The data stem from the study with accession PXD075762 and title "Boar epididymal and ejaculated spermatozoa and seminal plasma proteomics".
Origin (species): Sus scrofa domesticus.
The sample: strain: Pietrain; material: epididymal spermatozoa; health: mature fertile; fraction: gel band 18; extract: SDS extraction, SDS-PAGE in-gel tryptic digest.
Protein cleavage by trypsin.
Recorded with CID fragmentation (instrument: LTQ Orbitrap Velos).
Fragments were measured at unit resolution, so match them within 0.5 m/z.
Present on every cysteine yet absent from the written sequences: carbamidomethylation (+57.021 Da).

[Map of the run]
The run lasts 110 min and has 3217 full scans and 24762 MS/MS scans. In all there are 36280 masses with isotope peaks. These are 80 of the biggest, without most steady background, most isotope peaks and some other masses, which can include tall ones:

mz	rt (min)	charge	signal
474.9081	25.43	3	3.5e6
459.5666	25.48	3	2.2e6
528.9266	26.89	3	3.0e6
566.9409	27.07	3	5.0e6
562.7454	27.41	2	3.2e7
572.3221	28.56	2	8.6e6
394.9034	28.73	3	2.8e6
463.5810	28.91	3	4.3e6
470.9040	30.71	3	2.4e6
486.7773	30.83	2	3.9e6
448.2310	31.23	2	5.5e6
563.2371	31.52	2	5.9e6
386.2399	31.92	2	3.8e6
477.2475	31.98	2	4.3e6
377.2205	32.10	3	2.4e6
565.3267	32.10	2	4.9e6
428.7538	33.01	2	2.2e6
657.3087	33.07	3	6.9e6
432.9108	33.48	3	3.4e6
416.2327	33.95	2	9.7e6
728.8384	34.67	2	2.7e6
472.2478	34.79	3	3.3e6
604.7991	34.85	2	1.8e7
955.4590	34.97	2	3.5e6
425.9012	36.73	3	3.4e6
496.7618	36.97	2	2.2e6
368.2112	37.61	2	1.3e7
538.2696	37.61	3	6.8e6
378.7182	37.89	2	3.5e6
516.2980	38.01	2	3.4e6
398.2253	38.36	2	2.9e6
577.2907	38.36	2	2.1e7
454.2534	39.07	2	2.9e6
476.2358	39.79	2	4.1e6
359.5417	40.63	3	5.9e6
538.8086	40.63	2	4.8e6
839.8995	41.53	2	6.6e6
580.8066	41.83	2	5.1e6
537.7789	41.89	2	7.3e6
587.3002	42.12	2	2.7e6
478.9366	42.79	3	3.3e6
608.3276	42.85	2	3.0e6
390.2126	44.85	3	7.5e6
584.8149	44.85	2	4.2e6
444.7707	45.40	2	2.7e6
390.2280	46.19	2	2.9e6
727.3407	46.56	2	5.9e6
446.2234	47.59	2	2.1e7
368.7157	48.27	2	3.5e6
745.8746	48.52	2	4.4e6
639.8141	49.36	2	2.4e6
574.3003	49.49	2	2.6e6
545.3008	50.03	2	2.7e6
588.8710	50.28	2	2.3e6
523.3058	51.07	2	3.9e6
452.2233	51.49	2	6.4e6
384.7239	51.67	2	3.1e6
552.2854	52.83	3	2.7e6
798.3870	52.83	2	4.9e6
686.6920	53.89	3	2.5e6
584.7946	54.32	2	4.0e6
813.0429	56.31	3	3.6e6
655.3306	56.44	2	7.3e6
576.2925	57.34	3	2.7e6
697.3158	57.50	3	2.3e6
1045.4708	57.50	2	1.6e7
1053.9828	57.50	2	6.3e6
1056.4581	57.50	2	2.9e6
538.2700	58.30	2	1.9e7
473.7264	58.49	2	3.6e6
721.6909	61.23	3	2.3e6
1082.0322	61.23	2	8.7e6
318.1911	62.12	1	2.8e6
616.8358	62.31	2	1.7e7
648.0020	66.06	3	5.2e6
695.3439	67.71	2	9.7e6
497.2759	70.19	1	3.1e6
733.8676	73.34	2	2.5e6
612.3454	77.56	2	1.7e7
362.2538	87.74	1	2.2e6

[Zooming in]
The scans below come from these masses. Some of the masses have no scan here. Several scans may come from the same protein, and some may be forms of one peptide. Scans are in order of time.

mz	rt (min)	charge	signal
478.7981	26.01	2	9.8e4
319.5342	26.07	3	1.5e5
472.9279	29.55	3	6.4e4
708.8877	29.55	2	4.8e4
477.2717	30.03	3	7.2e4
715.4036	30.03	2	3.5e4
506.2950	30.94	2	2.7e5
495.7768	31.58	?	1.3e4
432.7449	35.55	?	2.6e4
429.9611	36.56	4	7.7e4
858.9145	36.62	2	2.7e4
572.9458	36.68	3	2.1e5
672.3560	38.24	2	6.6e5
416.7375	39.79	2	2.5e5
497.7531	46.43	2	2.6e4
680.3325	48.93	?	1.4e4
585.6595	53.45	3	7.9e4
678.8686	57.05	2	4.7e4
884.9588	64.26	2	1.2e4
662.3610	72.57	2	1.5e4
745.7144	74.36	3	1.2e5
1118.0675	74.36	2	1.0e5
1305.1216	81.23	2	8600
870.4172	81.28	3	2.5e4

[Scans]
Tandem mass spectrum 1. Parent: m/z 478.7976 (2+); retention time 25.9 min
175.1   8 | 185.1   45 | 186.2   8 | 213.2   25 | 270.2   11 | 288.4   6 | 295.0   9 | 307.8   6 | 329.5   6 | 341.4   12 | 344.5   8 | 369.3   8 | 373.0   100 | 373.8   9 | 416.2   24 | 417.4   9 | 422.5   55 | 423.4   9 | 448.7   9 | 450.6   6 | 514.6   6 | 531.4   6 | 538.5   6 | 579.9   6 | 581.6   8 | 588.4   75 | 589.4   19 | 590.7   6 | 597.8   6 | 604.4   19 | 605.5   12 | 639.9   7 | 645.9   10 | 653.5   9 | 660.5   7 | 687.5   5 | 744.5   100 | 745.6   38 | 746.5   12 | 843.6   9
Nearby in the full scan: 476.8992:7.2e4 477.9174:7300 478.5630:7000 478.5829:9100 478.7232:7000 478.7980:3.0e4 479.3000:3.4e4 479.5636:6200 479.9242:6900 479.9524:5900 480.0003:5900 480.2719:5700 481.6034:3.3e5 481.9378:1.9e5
Assigned peaks: y1 175.1; a2 185.1; b2 213.2; b3 270.2; y2 288.4; y5++ 295.0; y6++ 344.5; b4 369.3; y7++ 373.0; y3 416.2; y3 iso1 417.4; y8++ 422.5; y4 531.4; y5 588.4; y5 iso1 589.4; y6 687.5; y7 744.5; y7 iso1 745.6; y8 843.6
Shortlist:
1) IVGVGDKIR (0.99)
From: ATP synthase subunit gamma (ATP5C1, A0A0B8RW24)

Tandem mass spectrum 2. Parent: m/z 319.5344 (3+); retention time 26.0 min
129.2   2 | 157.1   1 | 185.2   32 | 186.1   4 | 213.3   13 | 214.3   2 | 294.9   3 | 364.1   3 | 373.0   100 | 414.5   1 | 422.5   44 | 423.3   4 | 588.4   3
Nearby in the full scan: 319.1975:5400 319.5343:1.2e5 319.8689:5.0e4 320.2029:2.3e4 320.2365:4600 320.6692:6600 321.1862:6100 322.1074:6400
Same neutral mass as scan 1, at another charge and at about the same time. Recurring here: scan 1's b2, y5, y5++, y7++ and y8++.
Assigned peaks: y1-H2O 157.1; a2 or b4++ 185.2; b2 213.3; y5++ 294.9; y7++ 373.0; y8++ 422.5; y5 588.4
Shortlist:
1) IVGVGDKIR (0.90)
From: ATP synthase subunit gamma (ATP5C1, A0A0B8RW24)

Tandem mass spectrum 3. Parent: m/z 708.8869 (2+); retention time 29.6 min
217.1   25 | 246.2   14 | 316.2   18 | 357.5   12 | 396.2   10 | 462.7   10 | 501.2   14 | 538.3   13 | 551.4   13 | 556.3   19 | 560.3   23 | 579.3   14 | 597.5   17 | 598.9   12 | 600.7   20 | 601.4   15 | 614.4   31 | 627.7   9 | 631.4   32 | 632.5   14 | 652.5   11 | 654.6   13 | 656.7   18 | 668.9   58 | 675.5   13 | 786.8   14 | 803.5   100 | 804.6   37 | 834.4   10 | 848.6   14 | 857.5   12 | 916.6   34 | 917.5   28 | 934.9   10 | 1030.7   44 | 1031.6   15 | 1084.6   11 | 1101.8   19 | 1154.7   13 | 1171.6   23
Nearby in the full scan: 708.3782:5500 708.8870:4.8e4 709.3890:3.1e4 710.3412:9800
Assigned peaks: b2 217.1; y2 246.2; b3 316.2; b5 501.2; y11++ 551.4; y5 560.3; b6-NH3 597.5; b6 614.4; y6 631.4; y6 iso1 632.5; y8 803.5; y8 iso1 804.6; b9 857.5; y9 916.6; y10 1030.7; y10 iso1 1031.6; y11-NH3 1084.6; y11 1101.8; b12-NH3 1154.7; b12 1171.6
Shortlist:
1) SEVANLTAAGKEVK (0.99)
From: ATP synthase subunit gamma (ATP5C1, A0A0B8RW24)

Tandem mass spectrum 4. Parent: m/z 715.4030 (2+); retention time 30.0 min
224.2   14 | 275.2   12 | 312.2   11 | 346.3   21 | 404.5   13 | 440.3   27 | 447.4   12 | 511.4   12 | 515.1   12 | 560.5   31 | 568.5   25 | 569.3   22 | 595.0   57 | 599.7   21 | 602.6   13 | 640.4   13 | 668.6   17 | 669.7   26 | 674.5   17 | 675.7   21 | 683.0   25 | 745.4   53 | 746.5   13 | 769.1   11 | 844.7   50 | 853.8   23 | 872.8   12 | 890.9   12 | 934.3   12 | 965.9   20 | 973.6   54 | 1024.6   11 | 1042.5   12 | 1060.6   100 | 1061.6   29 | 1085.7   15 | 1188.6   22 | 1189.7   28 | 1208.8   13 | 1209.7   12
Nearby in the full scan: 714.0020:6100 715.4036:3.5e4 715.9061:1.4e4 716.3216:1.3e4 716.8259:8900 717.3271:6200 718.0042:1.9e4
Assigned peaks: b2-H2O 224.2; y3 275.2; y4 346.3; b4-NH3 440.3; y5 447.4; y6 560.5; b5-H2O 568.5; y12++ 595.0; b6-NH3 668.6; y7 674.5; y8 745.4; y8 iso1 746.5; y9 844.7; y10 973.6; y11-H2O 1042.5; y11 1060.6; y11 iso1 1061.6; y12 1188.6; b12-H2O 1208.8
Shortlist:
1) QIKSEVANLTAAGK (0.99)
From: ATP synthase subunit gamma (ATP5C1, A0A0B8RW24)

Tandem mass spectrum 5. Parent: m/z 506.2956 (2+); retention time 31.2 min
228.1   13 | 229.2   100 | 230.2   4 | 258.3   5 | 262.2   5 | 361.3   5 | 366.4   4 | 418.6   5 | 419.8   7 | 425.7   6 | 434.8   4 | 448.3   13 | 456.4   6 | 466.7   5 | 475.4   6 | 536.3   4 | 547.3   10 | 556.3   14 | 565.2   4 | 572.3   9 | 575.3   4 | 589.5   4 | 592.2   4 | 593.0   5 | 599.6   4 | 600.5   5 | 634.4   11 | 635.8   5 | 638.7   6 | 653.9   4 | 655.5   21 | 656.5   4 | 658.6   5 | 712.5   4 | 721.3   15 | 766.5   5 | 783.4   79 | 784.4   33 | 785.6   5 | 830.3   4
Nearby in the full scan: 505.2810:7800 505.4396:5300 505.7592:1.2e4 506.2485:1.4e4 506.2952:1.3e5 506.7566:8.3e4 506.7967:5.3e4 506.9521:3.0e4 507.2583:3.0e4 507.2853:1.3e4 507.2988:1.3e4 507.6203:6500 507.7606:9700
Assigned peaks: b2 228.1; y2 229.2; y9-H2O++ or y9-NH3++ 448.3; y5 456.4; b5 556.3; b6 655.5; b7 712.5; b8 783.4; y8 784.4; y8 iso1 785.6
Shortlist:
1) VQKAEVGAPL (0.99)
From: CDGSH iron sulfur domain 3 (CISD3, A0A4X1UIQ5)

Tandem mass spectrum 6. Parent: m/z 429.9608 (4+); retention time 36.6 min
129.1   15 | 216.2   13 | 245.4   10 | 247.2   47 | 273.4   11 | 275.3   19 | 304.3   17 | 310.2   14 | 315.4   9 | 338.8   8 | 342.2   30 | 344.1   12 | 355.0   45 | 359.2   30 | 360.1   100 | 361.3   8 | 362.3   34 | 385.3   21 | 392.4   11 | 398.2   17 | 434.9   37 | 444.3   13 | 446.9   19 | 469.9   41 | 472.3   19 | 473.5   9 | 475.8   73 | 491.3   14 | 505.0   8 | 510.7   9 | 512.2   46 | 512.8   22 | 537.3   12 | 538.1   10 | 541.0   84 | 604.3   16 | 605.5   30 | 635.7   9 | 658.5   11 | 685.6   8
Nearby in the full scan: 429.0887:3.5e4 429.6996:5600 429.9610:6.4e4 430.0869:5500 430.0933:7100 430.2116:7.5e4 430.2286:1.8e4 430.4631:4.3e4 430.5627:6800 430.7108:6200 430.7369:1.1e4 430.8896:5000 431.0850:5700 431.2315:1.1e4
Assigned peaks: y4++ 273.4; y2 304.3; b6-H2O++ 338.8; y5++ or y8-H2O+++ 355.0; y10+++ 446.9; y11+++ 475.8; b8++ 505.0; y7++ 512.2; y8++ 541.0; y9++ 605.5
Shortlist:
1) EYSKEGWEYLKER (0.99)
From: MICOS complex subunit MIC13 (MICOS13, A1XQR7)

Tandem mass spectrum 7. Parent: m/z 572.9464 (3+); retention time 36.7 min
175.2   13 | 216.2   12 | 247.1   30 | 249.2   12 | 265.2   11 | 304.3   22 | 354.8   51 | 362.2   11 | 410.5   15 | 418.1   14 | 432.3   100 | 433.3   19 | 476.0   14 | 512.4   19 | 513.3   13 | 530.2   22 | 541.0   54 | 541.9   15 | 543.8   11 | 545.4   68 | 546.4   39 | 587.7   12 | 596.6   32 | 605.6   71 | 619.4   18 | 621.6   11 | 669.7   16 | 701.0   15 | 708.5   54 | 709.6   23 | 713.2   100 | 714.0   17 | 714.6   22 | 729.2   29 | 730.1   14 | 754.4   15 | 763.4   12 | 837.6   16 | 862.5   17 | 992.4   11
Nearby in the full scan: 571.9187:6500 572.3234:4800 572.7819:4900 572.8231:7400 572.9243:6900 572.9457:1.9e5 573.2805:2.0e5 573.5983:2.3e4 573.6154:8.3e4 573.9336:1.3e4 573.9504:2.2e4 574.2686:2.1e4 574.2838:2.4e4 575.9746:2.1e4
The same neutral mass as scan 6, at another charge and at about the same time. The peaks in common include that scan's y2, y7++, y8++, y9++ and y11+++.
Assigned peaks: y1 175.2; a2 265.2; y2 304.3; y5++ 354.8; b3-H2O 362.2; y3 432.3; y3 iso1 433.3; y11+++ 476.0; y7++ 512.4; y12+++ 530.2; y8++ 541.0; y4 545.4; y9-H2O++ 596.6; y9++ 605.6; b5-H2O 619.4; y10++ 669.7; y5 708.5; y5 iso1 709.6; y11++ 713.2; y6 837.6
Shortlist:
1) EYSKEGWEYLKER (0.99)
From: MICOS complex subunit MIC13 (MICOS13, A1XQR7)

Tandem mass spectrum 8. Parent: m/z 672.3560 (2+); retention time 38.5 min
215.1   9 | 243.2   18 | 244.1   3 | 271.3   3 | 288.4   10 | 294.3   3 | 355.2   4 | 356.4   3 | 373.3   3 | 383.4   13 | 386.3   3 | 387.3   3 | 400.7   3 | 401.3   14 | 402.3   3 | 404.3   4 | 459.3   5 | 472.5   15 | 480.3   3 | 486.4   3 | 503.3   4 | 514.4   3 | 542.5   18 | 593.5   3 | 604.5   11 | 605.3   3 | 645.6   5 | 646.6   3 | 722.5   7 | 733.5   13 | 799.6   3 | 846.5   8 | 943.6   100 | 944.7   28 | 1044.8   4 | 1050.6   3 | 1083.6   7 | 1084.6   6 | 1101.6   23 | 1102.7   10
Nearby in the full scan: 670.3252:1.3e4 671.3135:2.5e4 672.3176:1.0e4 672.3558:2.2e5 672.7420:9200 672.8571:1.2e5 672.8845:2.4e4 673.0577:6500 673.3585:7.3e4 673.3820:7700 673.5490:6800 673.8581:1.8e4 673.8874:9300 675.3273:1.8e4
Assigned peaks: a2 215.1; b2 243.2; a4 373.3; b4-H2O 383.4; y3-H2O 386.3; b4 401.3; b4 iso1 402.3; y3 404.3; y8++ 472.5; b5-H2O 480.3; y4-NH3 486.4; y4 503.3; y10-H2O++ 542.5; b6-H2O 593.5; y5 604.5; y5 iso1 605.3; b7-H2O 722.5; y6 733.5; y7 846.5; y8 943.6; y8 iso1 944.7; b10-H2O 1050.6; y10-H2O 1083.6; y10 1101.6; y10 iso1 1102.7
Shortlist:
1) IEGTPLETVQEK (0.99)
From: NADH dehydrogenase [ubiquinone] 1 beta subcomplex subunit 3 (NDUFB3, A0A8D0INK7)

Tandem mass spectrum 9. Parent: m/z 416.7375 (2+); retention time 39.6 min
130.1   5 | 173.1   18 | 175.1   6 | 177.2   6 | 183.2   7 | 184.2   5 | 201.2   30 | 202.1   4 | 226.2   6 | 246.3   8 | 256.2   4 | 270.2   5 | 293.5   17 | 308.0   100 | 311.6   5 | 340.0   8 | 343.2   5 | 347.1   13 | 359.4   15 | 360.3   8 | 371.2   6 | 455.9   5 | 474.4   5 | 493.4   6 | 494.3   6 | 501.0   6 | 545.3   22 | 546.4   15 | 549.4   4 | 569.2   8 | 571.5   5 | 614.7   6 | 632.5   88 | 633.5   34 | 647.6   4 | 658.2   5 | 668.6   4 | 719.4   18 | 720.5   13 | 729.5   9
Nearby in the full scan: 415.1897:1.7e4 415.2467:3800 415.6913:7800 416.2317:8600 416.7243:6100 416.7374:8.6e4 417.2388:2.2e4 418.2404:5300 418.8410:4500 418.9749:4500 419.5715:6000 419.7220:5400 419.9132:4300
Assigned peaks: a2 173.1; y1 175.1; b2-H2O 183.2; b2 201.2; y2 246.3; b3-H2O 270.2; y5-H2O++ 308.0; y3 359.4; b4 474.4; y4 545.3; b5-H2O 569.2; y5 632.5; y5 iso1 633.5; b6 658.2; y6 719.4
Shortlist:
1) ISSWLAR (0.99)
From: CDGSH iron sulfur domain 3 (CISD3, A0A4X1UIQ5)

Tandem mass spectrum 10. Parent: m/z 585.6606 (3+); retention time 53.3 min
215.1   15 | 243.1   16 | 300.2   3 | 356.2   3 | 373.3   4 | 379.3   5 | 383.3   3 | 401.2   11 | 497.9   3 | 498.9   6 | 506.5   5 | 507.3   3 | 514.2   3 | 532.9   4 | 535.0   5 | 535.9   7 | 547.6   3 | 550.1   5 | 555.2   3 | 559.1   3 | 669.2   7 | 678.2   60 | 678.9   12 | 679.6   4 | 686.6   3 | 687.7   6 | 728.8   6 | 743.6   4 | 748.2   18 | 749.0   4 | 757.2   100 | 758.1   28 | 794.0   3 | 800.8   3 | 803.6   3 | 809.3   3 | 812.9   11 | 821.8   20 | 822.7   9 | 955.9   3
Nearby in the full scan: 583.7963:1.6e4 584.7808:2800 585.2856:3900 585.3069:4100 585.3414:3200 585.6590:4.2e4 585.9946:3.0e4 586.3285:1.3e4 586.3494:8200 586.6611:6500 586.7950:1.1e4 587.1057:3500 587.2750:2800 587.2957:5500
Against scan 8, the neutral mass is about 411.26 Da heavier. The peaks in common include that scan's b2 and b4. Shifted by that mass, divided by the ion's charge: that scan's y8++ to 678.2 (y12++ here).
Assigned peaks: a2 215.1; b2 243.1; b4 401.2; b10++ 535.0; y12++ 678.2; y14-H2O++ or y14-NH3++ 748.2; y14++ 757.2; y15-H2O++ or y15-NH3++ 812.9; y15++ 821.8
Shortlist:
1) IEGTPLETVQEKLAAR (0.90)
From: NADH dehydrogenase [ubiquinone] 1 beta subcomplex subunit 3 (NDUFB3, A0A8D0INK7)

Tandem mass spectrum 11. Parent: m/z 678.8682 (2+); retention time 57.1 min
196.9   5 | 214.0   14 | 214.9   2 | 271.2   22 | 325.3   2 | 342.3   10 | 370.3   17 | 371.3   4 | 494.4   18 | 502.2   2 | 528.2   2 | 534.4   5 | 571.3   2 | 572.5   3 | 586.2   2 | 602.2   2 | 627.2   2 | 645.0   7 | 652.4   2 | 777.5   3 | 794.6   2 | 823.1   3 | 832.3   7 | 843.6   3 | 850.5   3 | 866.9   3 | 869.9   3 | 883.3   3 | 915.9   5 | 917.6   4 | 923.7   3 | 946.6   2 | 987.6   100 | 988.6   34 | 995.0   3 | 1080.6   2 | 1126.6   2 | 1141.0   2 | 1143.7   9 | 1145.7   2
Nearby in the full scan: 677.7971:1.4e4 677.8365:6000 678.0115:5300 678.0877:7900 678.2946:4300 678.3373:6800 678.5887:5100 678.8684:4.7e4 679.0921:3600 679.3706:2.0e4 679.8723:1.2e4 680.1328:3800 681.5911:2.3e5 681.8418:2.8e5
Assigned peaks: b2 214.0; b3 271.2; a4 342.3; b4 370.3; b4 iso1 371.3; y8++ 494.4; y4 534.4; y10++ 572.5; y6 777.5; y8 987.6; y8 iso1 988.6; y10-NH3 1126.6; y10 1143.7
Shortlist:
1) NVGVPLQDLM[+15.9949]VR (0.90)
From: Aspartyl aminopeptidase (DNPEP, A0A8D2C657)

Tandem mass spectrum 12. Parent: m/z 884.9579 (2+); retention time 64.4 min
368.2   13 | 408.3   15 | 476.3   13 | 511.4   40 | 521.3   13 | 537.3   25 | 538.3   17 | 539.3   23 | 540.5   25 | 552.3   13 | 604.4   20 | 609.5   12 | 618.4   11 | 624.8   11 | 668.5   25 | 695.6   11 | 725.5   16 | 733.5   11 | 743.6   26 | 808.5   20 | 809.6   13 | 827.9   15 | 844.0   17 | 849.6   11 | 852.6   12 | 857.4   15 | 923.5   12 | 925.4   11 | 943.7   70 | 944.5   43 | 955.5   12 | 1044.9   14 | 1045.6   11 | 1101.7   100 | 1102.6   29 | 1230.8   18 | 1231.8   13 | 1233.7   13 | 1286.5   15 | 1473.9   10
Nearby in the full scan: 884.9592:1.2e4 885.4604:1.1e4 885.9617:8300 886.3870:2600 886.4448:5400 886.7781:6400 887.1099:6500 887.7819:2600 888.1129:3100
Relative to scan 8, the neutral mass is about 425.20 Da heavier. Shared peaks include that scan's y5, y6, y8 and y10. Moved by the same mass: that scan's b2 to 668.5 (b5 here).
Assigned peaks: b3-H2O 408.3; a4 511.4; b4-H2O 521.3; b4 539.3; y5 604.4; b5 668.5; b6 725.5; y6 733.5; b7-H2O 808.5; b7-H2O iso1 809.6; b8 923.5; y8 943.7; y8 iso1 944.5; y9 1044.9; y10 1101.7; y10 iso1 1102.6; y11 1230.8; y11 iso1 1231.8
Shortlist:
1) [-17.0265]-QWKIEGTPLETVQEK (0.99)
From: NADH dehydrogenase [ubiquinone] 1 beta subcomplex subunit 3 (NDUFB3, A0A8D0INK7)

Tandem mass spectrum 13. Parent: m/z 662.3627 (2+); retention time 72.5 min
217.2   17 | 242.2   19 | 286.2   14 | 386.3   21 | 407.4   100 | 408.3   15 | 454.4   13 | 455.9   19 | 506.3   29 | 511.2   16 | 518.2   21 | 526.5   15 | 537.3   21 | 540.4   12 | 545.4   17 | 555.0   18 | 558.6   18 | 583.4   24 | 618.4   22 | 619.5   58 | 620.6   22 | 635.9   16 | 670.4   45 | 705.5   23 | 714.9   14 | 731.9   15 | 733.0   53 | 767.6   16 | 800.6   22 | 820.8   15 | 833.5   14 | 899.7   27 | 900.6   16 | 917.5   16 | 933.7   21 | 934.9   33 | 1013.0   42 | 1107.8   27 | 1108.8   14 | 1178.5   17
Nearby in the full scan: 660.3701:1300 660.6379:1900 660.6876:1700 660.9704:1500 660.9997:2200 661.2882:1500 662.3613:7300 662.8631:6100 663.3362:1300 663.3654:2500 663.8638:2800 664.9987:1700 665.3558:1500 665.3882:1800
Assigned peaks: b2 217.2; y2-H2O 242.2; b3-H2O 286.2; y3 407.4; y3 iso1 408.3; y4 506.3; y9++ 511.2; y10-H2O++ 545.4; y5 619.5; y5 iso1 620.6; b7 705.5; b9 917.5; y8 933.7; y10 1107.8; y10 iso1 1108.8
Shortlist:
1) TDSSNSILVFLK (0.99)
From: KIAA0319 like (KIAA0319L, M3TYA5)

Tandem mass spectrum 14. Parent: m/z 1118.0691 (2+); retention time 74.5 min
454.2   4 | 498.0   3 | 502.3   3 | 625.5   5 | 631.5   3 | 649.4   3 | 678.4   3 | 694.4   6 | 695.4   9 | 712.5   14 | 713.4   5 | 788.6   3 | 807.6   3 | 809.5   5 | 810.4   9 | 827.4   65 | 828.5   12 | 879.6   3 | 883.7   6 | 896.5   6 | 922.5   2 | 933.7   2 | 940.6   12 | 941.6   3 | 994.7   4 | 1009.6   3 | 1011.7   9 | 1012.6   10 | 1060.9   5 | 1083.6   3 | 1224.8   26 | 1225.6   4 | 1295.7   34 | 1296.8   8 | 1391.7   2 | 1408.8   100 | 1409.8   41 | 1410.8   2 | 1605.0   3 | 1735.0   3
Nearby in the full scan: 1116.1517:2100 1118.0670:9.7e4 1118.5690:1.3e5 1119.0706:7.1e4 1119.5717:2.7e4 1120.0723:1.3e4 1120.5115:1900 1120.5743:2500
Assigned peaks: y5 502.3; y6 631.5; b6-H2O 695.4; y7-H2O 712.5; y8-H2O 809.5; y8-NH3 810.4; y8 827.4; y8 iso1 828.5; b8 883.7; y9-H2O 922.5; y9 940.6; y9 iso1 941.6; y10 1011.7; b9 1012.6; b20++ 1060.9; a10 1083.6; b11 1224.8; b11 iso1 1225.6; b12 1295.7; b12 iso1 1296.8; b13 1408.8; b13 iso1 1409.8; b15 1605.0
Shortlist:
1) SVHPYEVAEVIALPVEQGNSP (0.90)
From: Protein CutA (CUTA, A0A8D0JKC2)

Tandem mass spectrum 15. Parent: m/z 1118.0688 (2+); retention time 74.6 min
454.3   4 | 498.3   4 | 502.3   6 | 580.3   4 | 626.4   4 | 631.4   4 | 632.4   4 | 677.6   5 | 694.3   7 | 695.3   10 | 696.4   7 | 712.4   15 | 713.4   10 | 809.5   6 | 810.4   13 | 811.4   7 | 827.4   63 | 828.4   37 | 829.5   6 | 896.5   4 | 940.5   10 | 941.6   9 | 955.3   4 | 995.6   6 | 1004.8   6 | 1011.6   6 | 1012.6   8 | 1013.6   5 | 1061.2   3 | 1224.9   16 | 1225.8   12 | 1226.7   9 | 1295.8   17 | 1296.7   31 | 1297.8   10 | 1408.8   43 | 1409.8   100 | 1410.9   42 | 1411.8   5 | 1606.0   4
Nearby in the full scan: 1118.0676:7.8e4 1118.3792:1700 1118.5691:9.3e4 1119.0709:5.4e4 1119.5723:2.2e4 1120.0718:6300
Same precursor as scan 14 and at about the same time. Recurring here: that scan's b11, b12, b13, y5, y6, y8, y9 and y10.
Assigned peaks: y5 502.3; y6 631.4; b6-H2O 695.3; y7-H2O 712.4; y8-H2O 809.5; y8-NH3 810.4; y8-NH3 iso1 811.4; y8 827.4; y8 iso1 828.4; y9 940.5; y10 1011.6; b9 1012.6; b9 iso1 1013.6; b11 1224.9; b11 iso1 1225.8; b12 1295.8; b13 1408.8
Shortlist:
1) SVHPYEVAEVIALPVEQGNSP (0.90)
From: Protein CutA (CUTA, A0A8D0JKC2)

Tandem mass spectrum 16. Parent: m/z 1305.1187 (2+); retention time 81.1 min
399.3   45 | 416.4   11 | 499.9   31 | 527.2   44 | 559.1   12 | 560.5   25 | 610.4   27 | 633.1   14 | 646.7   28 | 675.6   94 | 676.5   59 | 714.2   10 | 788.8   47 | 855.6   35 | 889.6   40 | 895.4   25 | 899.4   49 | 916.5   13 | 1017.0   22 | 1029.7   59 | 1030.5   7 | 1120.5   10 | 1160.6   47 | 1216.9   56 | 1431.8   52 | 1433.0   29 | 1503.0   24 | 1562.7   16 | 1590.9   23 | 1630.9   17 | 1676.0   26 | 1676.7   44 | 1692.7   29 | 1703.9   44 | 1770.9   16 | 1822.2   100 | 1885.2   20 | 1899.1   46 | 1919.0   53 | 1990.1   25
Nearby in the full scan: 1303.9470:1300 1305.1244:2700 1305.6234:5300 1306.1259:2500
Assigned peaks: y5 560.5; y6 675.6; y7 788.8; b8-NH3 889.6; y8 916.5; y9 1029.7; y9 iso1 1030.5; b11-H2O 1160.6; y12 1431.8; y12 iso1 1433.0; y13 1503.0; b14-H2O 1562.7; b15-H2O 1676.0; y15 1703.9; y17 1919.0; y18 1990.1
Shortlist:
1) FNAWTAQSNSASEWLQIDLGSQR (0.90)
From: Lactadherin (MFGE8, P79385)

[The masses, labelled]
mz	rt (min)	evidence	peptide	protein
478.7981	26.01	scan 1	IVGVGDKIR	ATP5C1
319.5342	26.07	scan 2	IVGVGDKIR	ATP5C1
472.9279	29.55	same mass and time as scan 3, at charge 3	SEVANLTAAGKEVK	ATP5C1
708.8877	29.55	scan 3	SEVANLTAAGKEVK	ATP5C1
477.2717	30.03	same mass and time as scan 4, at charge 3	QIKSEVANLTAAGK	ATP5C1
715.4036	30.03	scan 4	QIKSEVANLTAAGK	ATP5C1
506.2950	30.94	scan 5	VQKAEVGAPL	CISD3
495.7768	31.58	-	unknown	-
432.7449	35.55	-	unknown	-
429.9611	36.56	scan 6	EYSKEGWEYLKER	MICOS13
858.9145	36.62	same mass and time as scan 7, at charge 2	EYSKEGWEYLKER	MICOS13
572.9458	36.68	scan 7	EYSKEGWEYLKER	MICOS13
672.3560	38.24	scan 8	IEGTPLETVQEK	NDUFB3
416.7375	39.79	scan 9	ISSWLAR	CISD3
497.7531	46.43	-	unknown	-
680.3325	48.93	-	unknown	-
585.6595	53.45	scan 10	IEGTPLETVQEKLAAR	NDUFB3
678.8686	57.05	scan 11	NVGVPLQDLM[+15.9949]VR	DNPEP
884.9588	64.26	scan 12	[-17.0265]-QWKIEGTPLETVQEK	NDUFB3
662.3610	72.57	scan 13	TDSSNSILVFLK	KIAA0319 like (M3TYA5)
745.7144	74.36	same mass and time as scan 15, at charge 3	SVHPYEVAEVIALPVEQGNSP	CUTA
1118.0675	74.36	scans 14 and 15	SVHPYEVAEVIALPVEQGNSP	CUTA
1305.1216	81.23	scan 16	FNAWTAQSNSASEWLQIDLGSQR	MFGE8
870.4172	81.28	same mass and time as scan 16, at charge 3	FNAWTAQSNSASEWLQIDLGSQR	MFGE8

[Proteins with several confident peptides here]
- Scans 1, 2, 3 and 4: 3 peptides of ATP synthase subunit gamma (ATP5C1, A0A0B8RW24). These scans cover residues 113-138 of its 298 residues.
- Scans 5 and 9: 2 peptides of CDGSH iron sulfur domain 3 (CISD3, A0A4X1UIQ5). These scans cover residues 30-36 and 124-133 of its 133 residues.
- Scans 8, 10 and 12: 3 peptides of NADH dehydrogenase [ubiquinone] 1 beta subcomplex subunit 3 (NDUFB3, A0A8D0INK7). These scans cover residues 37-55 of its 114 residues.